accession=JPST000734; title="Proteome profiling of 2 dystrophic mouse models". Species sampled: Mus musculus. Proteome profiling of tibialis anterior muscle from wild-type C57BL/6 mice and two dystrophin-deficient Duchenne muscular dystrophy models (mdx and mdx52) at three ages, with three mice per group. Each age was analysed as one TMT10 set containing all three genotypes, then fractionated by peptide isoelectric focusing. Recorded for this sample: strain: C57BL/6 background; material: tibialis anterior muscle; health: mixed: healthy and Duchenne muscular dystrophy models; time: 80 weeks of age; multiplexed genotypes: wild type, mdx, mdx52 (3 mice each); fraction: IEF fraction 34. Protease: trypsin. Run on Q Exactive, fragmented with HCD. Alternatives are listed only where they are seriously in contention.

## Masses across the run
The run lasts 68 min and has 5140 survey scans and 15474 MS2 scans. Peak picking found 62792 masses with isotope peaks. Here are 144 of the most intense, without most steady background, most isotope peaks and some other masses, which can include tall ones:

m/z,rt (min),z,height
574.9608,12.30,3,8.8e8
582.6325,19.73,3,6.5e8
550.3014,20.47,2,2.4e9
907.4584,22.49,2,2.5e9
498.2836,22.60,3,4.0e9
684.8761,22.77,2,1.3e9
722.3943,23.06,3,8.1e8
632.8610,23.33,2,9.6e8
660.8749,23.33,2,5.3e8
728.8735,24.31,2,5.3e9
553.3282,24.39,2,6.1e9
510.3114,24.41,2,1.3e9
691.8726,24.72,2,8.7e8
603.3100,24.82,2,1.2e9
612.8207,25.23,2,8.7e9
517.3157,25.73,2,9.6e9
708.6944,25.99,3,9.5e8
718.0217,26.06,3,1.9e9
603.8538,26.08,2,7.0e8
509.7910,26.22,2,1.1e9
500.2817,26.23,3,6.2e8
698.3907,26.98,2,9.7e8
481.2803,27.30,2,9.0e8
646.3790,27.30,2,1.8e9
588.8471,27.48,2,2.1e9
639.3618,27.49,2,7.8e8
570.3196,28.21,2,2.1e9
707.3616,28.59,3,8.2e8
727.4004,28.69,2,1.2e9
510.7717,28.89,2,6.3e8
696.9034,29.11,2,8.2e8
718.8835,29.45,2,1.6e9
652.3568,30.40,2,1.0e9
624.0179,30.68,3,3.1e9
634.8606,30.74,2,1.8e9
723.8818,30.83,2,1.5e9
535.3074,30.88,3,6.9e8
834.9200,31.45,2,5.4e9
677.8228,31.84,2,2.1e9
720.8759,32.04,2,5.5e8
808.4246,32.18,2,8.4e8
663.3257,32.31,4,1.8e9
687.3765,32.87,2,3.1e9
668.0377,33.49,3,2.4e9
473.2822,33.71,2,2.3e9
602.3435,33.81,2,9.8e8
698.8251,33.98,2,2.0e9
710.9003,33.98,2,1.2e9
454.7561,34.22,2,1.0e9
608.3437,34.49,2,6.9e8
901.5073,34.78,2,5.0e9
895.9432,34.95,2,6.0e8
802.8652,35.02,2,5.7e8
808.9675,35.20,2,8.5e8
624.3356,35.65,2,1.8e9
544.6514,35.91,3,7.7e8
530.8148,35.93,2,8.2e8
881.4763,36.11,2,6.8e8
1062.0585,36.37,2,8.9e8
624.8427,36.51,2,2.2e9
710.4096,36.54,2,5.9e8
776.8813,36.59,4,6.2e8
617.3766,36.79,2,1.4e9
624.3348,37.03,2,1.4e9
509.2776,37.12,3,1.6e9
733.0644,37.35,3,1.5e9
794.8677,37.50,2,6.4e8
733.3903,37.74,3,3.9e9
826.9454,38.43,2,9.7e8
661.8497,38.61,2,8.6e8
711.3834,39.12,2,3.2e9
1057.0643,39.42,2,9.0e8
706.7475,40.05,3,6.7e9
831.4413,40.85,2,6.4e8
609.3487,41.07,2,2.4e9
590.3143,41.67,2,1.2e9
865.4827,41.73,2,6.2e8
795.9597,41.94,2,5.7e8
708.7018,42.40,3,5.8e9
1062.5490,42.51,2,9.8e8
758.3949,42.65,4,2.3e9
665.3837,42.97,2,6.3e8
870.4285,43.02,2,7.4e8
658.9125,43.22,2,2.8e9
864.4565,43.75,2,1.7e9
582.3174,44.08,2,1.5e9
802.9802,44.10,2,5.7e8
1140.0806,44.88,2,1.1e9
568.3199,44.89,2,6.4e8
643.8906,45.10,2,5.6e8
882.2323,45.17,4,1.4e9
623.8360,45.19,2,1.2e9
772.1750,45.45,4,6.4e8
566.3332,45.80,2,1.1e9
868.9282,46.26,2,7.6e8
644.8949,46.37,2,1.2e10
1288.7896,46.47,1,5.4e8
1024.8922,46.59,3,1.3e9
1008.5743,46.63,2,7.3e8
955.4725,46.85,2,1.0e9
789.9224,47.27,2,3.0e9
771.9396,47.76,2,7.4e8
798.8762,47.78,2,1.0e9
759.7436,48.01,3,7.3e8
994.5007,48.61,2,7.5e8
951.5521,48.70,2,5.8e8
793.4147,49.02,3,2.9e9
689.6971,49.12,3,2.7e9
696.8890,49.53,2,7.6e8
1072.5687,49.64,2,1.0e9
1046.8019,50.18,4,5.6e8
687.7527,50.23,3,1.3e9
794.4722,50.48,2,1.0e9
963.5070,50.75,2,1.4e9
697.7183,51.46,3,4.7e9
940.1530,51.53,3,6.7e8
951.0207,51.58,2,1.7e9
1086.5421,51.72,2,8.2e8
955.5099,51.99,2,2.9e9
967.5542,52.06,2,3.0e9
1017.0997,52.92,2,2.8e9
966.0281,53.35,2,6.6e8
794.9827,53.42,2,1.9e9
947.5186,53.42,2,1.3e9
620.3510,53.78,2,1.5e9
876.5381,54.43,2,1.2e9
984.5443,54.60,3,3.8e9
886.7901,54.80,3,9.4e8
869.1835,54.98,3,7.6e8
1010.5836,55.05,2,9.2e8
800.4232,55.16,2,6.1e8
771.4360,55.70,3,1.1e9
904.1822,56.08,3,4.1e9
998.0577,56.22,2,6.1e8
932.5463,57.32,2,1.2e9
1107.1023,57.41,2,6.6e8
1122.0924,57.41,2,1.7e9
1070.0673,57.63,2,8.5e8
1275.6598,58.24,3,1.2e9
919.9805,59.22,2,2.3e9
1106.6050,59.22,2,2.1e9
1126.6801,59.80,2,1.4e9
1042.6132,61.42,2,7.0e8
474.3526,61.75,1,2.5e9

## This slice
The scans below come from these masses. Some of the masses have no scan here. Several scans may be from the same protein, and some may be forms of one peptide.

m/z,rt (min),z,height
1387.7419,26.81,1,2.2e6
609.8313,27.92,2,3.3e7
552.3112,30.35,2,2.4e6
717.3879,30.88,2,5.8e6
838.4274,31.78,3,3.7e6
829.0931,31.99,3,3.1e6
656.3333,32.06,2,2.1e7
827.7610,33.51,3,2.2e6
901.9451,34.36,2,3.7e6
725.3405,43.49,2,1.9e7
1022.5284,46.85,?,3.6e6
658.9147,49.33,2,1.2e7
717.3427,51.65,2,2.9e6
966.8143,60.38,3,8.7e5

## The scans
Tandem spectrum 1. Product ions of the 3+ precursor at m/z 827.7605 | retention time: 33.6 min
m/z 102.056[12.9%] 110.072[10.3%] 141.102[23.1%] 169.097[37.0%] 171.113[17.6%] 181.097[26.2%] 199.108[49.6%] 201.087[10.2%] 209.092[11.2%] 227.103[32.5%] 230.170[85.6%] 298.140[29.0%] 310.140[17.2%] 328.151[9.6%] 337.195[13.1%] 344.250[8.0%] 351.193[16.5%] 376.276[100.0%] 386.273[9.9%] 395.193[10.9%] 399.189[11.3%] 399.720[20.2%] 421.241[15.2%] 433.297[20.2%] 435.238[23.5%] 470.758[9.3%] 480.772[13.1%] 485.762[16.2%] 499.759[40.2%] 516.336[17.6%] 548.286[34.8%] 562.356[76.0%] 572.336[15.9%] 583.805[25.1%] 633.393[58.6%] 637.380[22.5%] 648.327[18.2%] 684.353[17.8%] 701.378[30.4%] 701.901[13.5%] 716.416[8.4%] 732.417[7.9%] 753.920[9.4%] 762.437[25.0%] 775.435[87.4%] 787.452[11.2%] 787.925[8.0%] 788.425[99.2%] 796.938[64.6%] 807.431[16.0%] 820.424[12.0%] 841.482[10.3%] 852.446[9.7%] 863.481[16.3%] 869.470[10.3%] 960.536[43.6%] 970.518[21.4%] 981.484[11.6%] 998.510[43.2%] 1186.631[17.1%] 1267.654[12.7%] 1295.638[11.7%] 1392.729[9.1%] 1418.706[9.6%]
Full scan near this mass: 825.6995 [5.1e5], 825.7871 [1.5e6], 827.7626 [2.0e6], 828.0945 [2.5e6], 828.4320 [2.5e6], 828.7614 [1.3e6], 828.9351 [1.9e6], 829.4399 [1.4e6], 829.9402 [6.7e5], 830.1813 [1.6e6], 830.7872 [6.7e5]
Possible peptides:
1. (+229.16)-RGEEPAEPAEPEPTEAWK(+229.16), probability 99%
Annotation:
y1: 376.276
y2: 562.356
y3: 633.393
y4: 762.437
y5: 863.481
y6: 960.536
y6++: 480.772
y8: 1186.631
b1: 386.273
b3: 572.336
b4: 701.378
b4++: 351.193
b5++: 399.720
b6: 869.470
b6++: 435.238
b7: 998.510
b7++: 499.759
b8++: 548.286
b9++: 583.805
b10: 1295.638
b10++: 648.327
b4-NH3: 684.353
b6-NH3: 852.446
b7-NH3: 981.484
a7: 970.518
a10: 1267.654
int(PA-CO): 141.102
int(PA): 169.097
int(PT-CO): 171.113
int(PT-H2O): 181.097
int(PT): 199.108
int(AE): 201.087
int(EP-H2O): 209.092
int(EP): 227.103
int(EPA): 298.140
int(EPT-H2O): 310.140
int(EPT): 328.151
int(PAEP): 395.193
int(PTEA): 399.189
immonium E: 102.056
whole tag: 230.170

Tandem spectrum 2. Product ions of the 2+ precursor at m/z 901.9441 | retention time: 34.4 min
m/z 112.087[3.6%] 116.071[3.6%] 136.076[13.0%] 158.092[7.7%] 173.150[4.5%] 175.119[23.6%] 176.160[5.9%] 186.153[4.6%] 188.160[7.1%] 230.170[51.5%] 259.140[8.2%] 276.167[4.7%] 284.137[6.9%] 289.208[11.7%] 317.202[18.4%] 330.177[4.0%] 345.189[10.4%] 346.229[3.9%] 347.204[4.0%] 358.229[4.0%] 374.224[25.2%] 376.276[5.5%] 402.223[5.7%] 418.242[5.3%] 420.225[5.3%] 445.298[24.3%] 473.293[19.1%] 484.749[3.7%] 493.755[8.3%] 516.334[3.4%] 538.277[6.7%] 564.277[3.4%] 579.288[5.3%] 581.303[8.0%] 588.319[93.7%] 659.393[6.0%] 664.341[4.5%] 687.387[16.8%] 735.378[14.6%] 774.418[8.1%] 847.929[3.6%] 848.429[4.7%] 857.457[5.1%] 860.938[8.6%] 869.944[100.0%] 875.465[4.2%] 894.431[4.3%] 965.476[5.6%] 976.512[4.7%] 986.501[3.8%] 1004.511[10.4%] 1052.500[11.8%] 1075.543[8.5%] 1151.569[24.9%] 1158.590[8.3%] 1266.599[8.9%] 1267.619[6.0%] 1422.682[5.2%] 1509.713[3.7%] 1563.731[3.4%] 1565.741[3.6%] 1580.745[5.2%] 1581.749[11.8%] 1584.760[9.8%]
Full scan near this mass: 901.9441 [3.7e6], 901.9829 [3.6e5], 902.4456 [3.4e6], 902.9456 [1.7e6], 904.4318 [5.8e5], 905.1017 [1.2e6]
Possible peptides:
1. (+229.16)-SGVDVSTEAM(+15.99)YAATR, probability 99%
Annotation:
y1: 175.119
y2: 276.167
y3: 347.204
y4: 418.242
y5: 581.303
b1: 317.202
b2: 374.224
b3: 473.293
b4: 588.319
b5: 687.387
b6: 774.418
b7: 875.465
b8: 1004.511
b9: 1075.543
y1-NH3: 158.092
y2-NH3: 259.140
y3-NH3: 330.177
y5-NH3: 564.277
y6-CH4SO: 664.341
y7-CH4SO: 735.378
y10-CH4SO: 1052.500
y11-CH4SO: 1151.569
y12-CH4SO: 1266.599
y14-CH4SO: 1422.682
b7-H2O: 857.457
b8-H2O: 986.501
b10-CH4SO: 1158.590
b13-H2O: 1509.713
a1: 289.208
a2: 346.229
a3: 445.298
a5: 659.393
a8: 976.512
precursor-CH4SO++: 869.944
immonium R-NH3: 112.087
immonium Y: 136.076
whole tag: 230.170

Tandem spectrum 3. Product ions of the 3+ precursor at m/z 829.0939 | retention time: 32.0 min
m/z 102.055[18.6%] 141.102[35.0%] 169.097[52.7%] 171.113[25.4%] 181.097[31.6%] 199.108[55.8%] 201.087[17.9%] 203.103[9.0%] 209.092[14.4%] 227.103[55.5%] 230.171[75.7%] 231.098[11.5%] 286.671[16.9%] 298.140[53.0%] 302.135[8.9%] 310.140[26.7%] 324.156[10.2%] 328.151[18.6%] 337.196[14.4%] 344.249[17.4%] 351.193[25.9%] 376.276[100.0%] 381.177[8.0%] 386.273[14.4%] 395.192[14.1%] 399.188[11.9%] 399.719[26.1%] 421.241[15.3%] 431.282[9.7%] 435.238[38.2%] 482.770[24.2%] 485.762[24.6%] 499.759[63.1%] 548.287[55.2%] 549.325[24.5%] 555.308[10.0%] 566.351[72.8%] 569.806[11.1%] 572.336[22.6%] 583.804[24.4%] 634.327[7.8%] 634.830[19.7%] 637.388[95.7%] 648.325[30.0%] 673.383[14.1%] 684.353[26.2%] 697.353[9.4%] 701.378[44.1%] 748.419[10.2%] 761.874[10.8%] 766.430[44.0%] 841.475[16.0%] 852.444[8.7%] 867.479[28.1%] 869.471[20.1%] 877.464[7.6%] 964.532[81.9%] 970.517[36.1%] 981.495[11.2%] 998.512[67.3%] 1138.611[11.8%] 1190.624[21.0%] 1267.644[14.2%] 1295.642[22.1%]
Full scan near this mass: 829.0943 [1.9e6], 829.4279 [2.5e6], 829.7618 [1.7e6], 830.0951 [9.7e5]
Relative to scan 1, this peptide measures about 4.00 Da heavier. The peaks in common include that scan's b6++, b7, b7++, b8++, b9++, b10, b10++ and y1. Shifted by that mass: that scan's y2 to 566.351, y3 to 637.388, y4 to 766.430, y5 to 867.479, y6 to 964.532.
Possible peptides:
1. (+229.16)-RGEEPAEPAEPEPTEAW(+3.99)K(+229.16), probability 90%
Annotation:
y1: 376.276
y2: 566.351
y3: 637.388
y4: 766.430
y5: 867.479
y6: 964.532
y6++: 482.770
y8: 1190.624
b1: 386.273
b3: 572.336
b3++: 286.671
b4: 701.378
b4++: 351.193
b5++: 399.719
b6: 869.471
b6++: 435.238
b7: 998.512
b7++: 499.759
b8++: 548.287
b9++: 583.804
b10: 1295.642
b10++: 648.325
y2-NH3: 549.325
y4-H2O: 748.419
b3-NH3: 555.308
b4-NH3: 684.353
b6-NH3: 852.444
a4: 673.383
a6: 841.475
a7: 970.517
a10: 1267.644
int(PA-CO): 141.102
int(PA): 169.097
int(PT-CO): 171.113
int(PT-H2O): 181.097
int(PT): 199.108
int(AE): 201.087
int(TE-CO): 203.103
int(EP-H2O): 209.092
int(EP): 227.103
int(TE): 231.098
int(EPA): 298.140
int(TEA): 302.135
int(EPT-H2O): 310.140
int(PEP): 324.156
int(EPT): 328.151
int(PAEP): 395.192
int(PTEA): 399.188
immonium E: 102.055
whole tag: 230.171

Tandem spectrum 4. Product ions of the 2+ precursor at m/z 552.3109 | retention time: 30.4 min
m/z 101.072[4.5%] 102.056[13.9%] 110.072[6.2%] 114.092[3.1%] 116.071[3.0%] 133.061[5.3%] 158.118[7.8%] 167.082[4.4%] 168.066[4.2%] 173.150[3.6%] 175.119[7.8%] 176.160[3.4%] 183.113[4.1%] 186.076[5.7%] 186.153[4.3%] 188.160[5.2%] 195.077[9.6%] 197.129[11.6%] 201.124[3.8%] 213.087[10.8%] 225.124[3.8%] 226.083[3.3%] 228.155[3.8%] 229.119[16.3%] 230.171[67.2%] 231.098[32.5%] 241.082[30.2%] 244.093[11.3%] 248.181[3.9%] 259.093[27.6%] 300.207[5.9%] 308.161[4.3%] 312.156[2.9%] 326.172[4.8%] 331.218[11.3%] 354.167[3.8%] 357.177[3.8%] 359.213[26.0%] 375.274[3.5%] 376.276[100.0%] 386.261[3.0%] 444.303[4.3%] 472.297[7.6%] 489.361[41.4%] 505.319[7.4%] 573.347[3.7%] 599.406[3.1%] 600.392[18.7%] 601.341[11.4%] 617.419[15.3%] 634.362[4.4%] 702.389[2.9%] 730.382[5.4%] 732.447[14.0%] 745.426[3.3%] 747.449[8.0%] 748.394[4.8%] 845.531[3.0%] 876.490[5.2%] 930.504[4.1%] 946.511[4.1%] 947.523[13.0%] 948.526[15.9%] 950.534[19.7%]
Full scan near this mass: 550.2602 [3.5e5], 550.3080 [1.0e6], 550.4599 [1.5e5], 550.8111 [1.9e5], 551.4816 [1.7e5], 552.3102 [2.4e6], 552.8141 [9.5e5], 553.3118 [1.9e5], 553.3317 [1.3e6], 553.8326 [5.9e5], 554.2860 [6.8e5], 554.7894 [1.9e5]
Possible peptides: no confident match

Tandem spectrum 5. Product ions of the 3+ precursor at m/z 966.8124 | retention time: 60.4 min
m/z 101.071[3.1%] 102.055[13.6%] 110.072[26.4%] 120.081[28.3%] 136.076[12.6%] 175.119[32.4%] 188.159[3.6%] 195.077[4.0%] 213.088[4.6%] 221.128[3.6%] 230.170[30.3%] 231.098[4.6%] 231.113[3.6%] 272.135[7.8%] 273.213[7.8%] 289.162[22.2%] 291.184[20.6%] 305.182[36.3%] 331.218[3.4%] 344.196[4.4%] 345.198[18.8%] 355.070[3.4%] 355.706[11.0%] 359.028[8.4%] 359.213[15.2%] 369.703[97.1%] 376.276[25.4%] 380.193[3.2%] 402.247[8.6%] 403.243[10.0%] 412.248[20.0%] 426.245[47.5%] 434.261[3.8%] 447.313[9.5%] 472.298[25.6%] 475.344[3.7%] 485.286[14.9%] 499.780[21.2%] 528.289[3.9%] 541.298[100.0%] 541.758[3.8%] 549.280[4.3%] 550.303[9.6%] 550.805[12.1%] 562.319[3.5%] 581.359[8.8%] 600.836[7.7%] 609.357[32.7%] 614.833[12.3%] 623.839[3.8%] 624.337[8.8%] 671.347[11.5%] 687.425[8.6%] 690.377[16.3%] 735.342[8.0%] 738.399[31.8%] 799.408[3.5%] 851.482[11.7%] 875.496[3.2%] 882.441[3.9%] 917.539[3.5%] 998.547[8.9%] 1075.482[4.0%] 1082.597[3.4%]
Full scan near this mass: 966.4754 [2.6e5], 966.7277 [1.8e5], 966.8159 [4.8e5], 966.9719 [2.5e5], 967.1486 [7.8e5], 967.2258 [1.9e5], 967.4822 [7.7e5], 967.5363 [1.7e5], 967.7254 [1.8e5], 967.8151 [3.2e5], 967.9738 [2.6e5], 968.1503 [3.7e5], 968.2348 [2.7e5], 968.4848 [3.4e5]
Possible peptides:
1. (+229.16)-ELHEIFTFLATEVEM(+15.99)QGEM(+15.99)INR, probability 99%
Annotation:
y1: 175.119
y2: 289.162
y3: 402.247
y4: 549.280
y6: 735.342
b1: 359.213
b2: 472.298
b3: 609.357
b3++: 305.182
b4: 738.399
b4++: 369.703
b5: 851.482
b5++: 426.245
b6: 998.547
b6++: 499.780
b7++: 550.303
b8++: 623.839
y2-NH3: 272.135
y4-CH4SO: 485.286
y6-CH4SO: 671.347
y7-CH4SO: 799.408
y9-CH4SO: 1075.482
b7-H2O++: 541.298
b8-H2O++: 614.833
a1: 331.218
a3: 581.359
int(TE-H2O): 213.088
int(TE): 231.098
int(LHE): 380.193
immonium Q: 101.071
immonium E: 102.055
immonium H: 110.072
immonium F: 120.081
whole tag: 230.170
b7++ 13C: 550.805

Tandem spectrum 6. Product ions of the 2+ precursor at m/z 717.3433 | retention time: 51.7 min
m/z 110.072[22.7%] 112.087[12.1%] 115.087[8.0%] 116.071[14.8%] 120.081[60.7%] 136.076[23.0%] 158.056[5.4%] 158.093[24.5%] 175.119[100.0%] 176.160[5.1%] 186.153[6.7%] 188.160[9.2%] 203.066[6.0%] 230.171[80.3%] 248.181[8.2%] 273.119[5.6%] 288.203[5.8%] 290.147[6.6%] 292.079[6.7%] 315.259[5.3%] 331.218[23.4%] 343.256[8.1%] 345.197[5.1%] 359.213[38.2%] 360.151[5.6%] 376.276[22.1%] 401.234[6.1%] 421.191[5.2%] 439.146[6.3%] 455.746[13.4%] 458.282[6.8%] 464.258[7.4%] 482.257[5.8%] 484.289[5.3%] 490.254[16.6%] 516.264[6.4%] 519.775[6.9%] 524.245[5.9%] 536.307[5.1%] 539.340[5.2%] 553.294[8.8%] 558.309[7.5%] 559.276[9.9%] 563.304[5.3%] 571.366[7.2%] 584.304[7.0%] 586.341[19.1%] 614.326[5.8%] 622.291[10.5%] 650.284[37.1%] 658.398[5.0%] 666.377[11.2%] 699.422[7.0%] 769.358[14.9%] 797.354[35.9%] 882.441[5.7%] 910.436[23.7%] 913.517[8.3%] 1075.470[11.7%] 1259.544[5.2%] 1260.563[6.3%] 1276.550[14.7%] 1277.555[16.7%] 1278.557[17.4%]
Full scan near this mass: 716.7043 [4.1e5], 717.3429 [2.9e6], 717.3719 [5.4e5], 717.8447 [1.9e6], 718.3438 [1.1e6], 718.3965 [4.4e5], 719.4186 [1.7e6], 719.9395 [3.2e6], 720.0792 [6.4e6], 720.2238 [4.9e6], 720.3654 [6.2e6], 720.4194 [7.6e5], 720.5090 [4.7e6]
Possible peptides:
1. (+229.16)-EMC(+57.02)FLFSDR, probability 99%
Annotation:
y1: 175.119
y2: 290.147
y4: 524.245
y8: 1075.470
b1: 359.213
b2: 490.254
b3: 650.284
b4: 797.354
b5: 910.436
y1-NH3: 158.093
y2-NH3: 273.119
y3-NH3: 360.151
a1: 331.218
a3: 622.291
a4: 769.358
a5: 882.441
int(SD): 203.066
int(MC(+57.02)): 292.079
int(C(+57.02)FL): 421.191
int(MC(+57.02)F): 439.146
immonium R-NH3: 112.087
immonium F: 120.081
whole tag: 230.171

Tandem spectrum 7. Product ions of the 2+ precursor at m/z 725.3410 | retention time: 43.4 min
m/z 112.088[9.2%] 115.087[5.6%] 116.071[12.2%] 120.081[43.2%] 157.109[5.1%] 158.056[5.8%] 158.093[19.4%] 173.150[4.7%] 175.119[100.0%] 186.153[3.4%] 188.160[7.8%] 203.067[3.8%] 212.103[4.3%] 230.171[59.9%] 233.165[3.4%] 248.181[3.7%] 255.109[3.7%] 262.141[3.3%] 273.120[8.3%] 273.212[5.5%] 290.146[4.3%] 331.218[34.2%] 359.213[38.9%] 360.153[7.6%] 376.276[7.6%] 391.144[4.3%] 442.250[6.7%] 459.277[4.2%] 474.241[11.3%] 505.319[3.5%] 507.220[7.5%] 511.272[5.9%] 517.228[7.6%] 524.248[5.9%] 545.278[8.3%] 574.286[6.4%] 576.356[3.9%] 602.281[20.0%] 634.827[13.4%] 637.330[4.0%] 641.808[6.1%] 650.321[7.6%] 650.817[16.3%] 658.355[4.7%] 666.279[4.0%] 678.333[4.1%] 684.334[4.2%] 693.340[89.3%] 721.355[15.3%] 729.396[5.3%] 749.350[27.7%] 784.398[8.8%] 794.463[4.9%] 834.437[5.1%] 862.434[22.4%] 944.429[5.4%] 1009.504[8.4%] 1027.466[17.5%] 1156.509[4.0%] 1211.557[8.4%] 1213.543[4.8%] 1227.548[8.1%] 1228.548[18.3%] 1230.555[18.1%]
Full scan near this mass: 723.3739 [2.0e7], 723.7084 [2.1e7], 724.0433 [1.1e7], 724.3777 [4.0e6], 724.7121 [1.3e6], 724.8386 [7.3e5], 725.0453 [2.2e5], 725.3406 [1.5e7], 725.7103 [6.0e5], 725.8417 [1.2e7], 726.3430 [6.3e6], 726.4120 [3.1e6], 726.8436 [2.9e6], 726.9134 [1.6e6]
Relative to scan 6, the neutral mass is about 16.00 Da heavier. Recurring here: that scan's b1, y1, y2 and y4. Moved by the same mass: scan 6's b3 to 666.279.
Possible peptides:
1. (+229.16)-EM(+15.99)C(+57.02)FLFSDR, probability 99%
Annotation:
y1: 175.119
y2: 290.146
y4: 524.248
y5: 637.330
y6: 784.398
y7: 944.429
b1: 359.213
b3: 666.279
y1-H2O: 157.109
y1-NH3: 158.093
y2-NH3: 273.120
y3-NH3: 360.153
y4-NH3: 507.220
y8-CH4SO: 1027.466
b2-CH4SO: 442.250
b3-CH4SO: 602.281
b4-CH4SO: 749.350
b5-CH4SO: 862.434
b6-CH4SO: 1009.504
b8-CH4SO: 1211.557
a1: 331.218
precursor-CH4SO++: 693.340
immonium R-NH3: 112.088
immonium F: 120.081
whole tag: 230.171

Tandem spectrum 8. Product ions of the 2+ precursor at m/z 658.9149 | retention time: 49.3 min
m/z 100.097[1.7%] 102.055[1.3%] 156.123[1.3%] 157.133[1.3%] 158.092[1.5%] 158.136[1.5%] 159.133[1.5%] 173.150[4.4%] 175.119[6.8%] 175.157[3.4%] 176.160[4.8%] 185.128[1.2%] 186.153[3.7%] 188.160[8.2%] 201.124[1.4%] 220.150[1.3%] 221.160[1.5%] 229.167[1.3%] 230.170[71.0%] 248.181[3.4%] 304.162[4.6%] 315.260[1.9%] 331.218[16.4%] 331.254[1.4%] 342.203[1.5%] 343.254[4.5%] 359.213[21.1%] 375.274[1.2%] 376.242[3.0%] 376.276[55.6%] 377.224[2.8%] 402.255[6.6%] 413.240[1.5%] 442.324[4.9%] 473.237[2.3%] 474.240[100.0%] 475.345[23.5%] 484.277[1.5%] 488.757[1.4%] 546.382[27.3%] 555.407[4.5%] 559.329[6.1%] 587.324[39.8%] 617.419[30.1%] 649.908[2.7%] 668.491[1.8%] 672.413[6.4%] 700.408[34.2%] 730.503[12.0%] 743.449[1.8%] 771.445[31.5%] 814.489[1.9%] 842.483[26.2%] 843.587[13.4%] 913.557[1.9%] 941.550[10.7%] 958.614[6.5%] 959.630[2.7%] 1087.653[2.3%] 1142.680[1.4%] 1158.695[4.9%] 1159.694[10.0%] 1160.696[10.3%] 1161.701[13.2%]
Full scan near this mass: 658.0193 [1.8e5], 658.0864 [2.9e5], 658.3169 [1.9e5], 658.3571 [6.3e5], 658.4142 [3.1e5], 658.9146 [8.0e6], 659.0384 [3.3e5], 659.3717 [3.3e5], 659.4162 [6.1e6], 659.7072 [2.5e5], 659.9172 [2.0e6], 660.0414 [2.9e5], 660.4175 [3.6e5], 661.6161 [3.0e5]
Possible peptides:
1. (+229.16)-EDLLAAVK(+229.16), probability 99%
Annotation:
y1: 376.276
y2: 475.345
y3: 546.382
y4: 617.419
y5: 730.503
y6: 843.587
y7: 958.614
b1: 359.213
b2: 474.240
b3: 587.324
b4: 700.408
b5: 771.445
b6: 842.483
b7: 941.550
a1: 331.218
a3: 559.329
a4: 672.413
a5: 743.449
a6: 814.489
a7: 913.557
precursor-H2O++: 649.908
int(LA-CO): 157.133
int(LA): 185.128
int(DLL): 342.203
int(DLLA): 413.240
immonium E: 102.055
whole tag: 230.170

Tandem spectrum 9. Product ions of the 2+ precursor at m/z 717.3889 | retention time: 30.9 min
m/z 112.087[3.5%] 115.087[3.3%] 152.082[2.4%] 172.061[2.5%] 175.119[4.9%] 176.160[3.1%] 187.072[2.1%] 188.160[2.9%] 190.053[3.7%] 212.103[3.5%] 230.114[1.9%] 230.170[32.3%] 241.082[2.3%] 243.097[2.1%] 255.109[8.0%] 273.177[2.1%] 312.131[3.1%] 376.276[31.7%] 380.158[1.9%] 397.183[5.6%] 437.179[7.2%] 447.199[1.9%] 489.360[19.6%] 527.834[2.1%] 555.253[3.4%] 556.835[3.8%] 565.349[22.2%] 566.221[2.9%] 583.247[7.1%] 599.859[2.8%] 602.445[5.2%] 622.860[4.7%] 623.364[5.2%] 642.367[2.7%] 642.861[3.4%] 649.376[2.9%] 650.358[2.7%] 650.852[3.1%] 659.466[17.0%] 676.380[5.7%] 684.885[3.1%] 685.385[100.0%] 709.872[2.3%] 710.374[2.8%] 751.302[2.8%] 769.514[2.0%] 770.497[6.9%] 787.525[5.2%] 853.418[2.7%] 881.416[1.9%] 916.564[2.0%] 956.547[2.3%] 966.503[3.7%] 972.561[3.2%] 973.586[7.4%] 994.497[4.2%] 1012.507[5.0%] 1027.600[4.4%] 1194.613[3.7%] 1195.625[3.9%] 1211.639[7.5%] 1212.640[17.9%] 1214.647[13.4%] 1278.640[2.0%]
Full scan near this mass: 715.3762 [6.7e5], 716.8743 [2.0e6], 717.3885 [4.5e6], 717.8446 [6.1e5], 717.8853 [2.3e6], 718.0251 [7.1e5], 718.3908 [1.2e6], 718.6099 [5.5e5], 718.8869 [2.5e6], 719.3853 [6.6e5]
Possible peptides:
1. (+42.01)-M(+15.99)DRGEQGLLK(+229.16), probability 99%
Annotation:
y1: 376.276
y2: 489.360
y3: 602.445
y4: 659.466
y5: 787.525
y6: 916.564
y7: 973.586
y8++: 565.349
y9++: 622.860
b1: 190.053
y5-NH3: 770.497
y8-NH3++: 556.835
b2-CH4SO: 241.082
b3-CH4SO: 397.183
b5-CH4SO: 583.247
b8-CH4SO: 881.416
b9-CH4SO: 994.497
precursor-CH4SO++: 685.385
immonium R-NH3: 112.087
whole tag: 230.170
y9++ 13C: 623.364

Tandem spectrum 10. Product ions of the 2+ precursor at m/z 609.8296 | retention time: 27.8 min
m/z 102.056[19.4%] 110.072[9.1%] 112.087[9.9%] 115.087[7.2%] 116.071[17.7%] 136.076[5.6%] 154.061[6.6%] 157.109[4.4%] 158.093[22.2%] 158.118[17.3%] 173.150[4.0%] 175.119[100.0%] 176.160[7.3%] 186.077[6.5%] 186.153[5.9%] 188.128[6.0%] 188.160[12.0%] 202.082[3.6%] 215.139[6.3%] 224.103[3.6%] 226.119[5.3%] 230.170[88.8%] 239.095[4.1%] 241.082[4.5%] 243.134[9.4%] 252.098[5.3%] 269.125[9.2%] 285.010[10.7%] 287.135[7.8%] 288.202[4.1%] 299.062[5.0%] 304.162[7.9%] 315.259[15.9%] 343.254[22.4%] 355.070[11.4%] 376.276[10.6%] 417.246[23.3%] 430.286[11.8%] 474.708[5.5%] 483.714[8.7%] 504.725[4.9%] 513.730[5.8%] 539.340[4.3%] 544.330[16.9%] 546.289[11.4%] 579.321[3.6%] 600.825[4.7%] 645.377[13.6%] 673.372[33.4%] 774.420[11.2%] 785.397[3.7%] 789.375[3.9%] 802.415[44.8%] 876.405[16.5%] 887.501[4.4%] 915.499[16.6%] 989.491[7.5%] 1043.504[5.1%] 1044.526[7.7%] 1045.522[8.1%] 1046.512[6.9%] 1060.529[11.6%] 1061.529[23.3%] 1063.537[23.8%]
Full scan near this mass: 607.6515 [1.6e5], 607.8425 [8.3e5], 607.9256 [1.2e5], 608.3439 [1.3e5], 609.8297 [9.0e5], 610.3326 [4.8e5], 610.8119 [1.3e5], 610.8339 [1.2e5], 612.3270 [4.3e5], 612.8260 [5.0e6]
Possible peptides:
1. (+229.16)-LSNEELER, probability 99%
Annotation:
y1: 175.119
y2: 304.162
y3: 417.246
y4: 546.289
y6: 789.375
y7: 876.405
b1: 343.254
b2: 430.286
b3: 544.330
b4: 673.372
b5: 802.415
b6: 915.499
y1-H2O: 157.109
y1-NH3: 158.093
y2-NH3: 287.135
a1: 315.259
a4: 645.377
a5: 774.420
a6: 887.501
precursor-H2O++: 600.825
int(SN): 202.082
int(EL-CO): 215.139
int(EL): 243.134
immonium E: 102.056
immonium R-NH3: 112.087
whole tag: 230.170

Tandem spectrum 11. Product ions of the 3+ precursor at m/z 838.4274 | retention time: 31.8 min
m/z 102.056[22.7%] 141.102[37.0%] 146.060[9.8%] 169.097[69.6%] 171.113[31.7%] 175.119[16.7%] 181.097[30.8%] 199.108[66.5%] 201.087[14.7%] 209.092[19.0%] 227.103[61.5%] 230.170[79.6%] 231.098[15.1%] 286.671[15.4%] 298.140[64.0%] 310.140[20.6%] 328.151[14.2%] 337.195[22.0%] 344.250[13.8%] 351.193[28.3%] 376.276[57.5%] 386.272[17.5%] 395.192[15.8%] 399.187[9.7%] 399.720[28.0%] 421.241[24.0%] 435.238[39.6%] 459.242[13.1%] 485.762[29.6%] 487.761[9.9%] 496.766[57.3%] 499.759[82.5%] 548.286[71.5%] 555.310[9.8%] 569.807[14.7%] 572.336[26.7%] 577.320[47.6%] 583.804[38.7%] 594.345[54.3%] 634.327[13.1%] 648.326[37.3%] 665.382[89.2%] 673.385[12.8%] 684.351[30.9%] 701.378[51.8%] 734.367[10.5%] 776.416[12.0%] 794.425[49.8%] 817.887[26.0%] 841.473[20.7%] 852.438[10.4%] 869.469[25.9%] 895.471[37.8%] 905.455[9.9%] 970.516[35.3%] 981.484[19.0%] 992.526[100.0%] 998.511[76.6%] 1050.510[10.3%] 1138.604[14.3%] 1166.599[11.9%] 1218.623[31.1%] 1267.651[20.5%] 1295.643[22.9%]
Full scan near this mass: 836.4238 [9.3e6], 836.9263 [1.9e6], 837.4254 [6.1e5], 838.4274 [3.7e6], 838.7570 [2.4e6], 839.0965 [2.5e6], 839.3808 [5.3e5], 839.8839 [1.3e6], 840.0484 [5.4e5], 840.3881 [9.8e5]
Compared with scan 1, this peptide measures about 32.00 Da heavier. The peaks in common include scan 1's b6++, b7, b7++, b8++, b9++, b10, b10++ and y1. Shifted by that mass: scan 1's y2 to 594.345, y3 to 665.382, y4 to 794.425, y5 to 895.471, y6 to 992.526.
Possible peptides:
1. (+229.16)-RGEEPAEPAEPEPTEAW(+31.99)K(+229.16), probability 90%
Annotation:
y1: 376.276
y2: 594.345
y3: 665.382
y4: 794.425
y5: 895.471
y6: 992.526
y6++: 496.766
y8: 1218.623
b1: 386.272
b3: 572.336
b3++: 286.671
b4: 701.378
b4++: 351.193
b5++: 399.720
b6: 869.469
b6++: 435.238
b7: 998.511
b7++: 499.759
b8++: 548.286
b9: 1166.599
b9++: 583.804
b10: 1295.643
b10++: 648.326
y2-NH3: 577.320
y4-H2O: 776.416
y6-H2O++: 487.761
b3-NH3: 555.310
b4-NH3: 684.351
b6-NH3: 852.438
b7-NH3: 981.484
a4: 673.385
a6: 841.473
a7: 970.516
a9: 1138.604
a10: 1267.651
int(PA-CO): 141.102
int(PA): 169.097
int(PT-CO): 171.113
int(PT-H2O): 181.097
int(PT): 199.108
int(AE): 201.087
int(EP-H2O): 209.092
int(EP): 227.103
int(TE): 231.098
int(EPA): 298.140
int(EPT-H2O): 310.140
int(EPT): 328.151
int(PAEP): 395.192
int(PTEA): 399.187
immonium E: 102.056
whole tag: 230.170

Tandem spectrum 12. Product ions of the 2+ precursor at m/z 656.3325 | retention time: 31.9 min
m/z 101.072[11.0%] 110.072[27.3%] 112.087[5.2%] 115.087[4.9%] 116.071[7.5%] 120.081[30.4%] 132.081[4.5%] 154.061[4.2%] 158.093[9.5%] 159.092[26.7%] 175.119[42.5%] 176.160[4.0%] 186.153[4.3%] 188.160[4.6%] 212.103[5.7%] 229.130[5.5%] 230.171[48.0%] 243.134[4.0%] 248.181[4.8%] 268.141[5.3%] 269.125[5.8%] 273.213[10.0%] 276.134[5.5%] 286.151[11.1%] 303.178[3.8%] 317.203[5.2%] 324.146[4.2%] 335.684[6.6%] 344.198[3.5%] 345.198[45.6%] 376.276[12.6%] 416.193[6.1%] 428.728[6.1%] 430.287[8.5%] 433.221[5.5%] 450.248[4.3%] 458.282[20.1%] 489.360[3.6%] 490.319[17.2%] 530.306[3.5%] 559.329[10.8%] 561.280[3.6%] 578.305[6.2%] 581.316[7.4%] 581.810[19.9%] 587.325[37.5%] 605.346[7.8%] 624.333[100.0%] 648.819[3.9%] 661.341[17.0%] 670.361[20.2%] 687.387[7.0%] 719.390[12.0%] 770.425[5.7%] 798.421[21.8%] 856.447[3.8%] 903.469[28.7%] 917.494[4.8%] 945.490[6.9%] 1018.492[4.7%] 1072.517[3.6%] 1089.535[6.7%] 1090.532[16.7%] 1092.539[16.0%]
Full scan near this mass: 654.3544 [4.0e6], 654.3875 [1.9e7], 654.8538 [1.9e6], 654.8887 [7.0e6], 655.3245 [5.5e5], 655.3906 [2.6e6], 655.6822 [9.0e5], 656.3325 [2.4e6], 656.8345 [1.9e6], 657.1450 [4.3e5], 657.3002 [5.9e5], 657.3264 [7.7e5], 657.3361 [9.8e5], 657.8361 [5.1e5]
Possible peptides:
1. (+229.16)-DLEM(+15.99)QFQR, probability 99%
Annotation:
y1: 175.119
y2: 303.178
y3: 450.248
y4: 578.305
b1: 345.198
b2: 458.282
b3: 587.325
y1-NH3: 158.093
y2-NH3: 286.151
y3-NH3: 433.221
y4-NH3: 561.280
y5-CH4SO: 661.341
y7-CH4SO: 903.469
b4-CH4SO: 670.361
b5-CH4SO: 798.421
b6-CH4SO: 945.490
a1: 317.203
a2: 430.287
a3: 559.329
precursor-CH4SO++: 624.333
immonium Q: 101.072
immonium R-NH3: 112.087
immonium F: 120.081
whole tag: 230.171

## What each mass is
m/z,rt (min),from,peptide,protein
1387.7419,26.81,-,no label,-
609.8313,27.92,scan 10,(+229.16)-LSNEELER,Iars1
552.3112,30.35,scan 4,no label,-
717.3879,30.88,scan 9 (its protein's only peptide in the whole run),(+42.01)-M(+15.99)DRGEQGLLK(+229.16),Tpd52 (or a close relative) (rests on one peptide)
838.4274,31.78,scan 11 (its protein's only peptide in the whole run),(+229.16)-RGEEPAEPAEPEPTEAW(+31.99)K(+229.16),Epb41 (rests on one peptide)
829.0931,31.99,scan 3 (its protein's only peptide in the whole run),(+229.16)-RGEEPAEPAEPEPTEAW(+3.99)K(+229.16),Epb41 (rests on one peptide)
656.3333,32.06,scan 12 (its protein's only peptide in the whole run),(+229.16)-DLEM(+15.99)QFQR,Cpt1b (rests on one peptide)
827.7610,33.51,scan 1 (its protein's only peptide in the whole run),(+229.16)-RGEEPAEPAEPEPTEAWK(+229.16),Epb41 (rests on one peptide)
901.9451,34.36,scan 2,(+229.16)-SGVDVSTEAM(+15.99)YAATR,Qrsl1
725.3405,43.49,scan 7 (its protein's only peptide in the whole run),(+229.16)-EM(+15.99)C(+57.02)FLFSDR,Adsl (rests on one peptide)
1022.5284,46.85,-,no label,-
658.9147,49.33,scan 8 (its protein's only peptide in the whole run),(+229.16)-EDLLAAVK(+229.16),Col12a1 (rests on one peptide)
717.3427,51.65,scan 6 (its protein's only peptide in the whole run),(+229.16)-EMC(+57.02)FLFSDR,Adsl (rests on one peptide)
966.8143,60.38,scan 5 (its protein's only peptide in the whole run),(+229.16)-ELHEIFTFLATEVEM(+15.99)QGEM(+15.99)INR,Stx4 (rests on one peptide)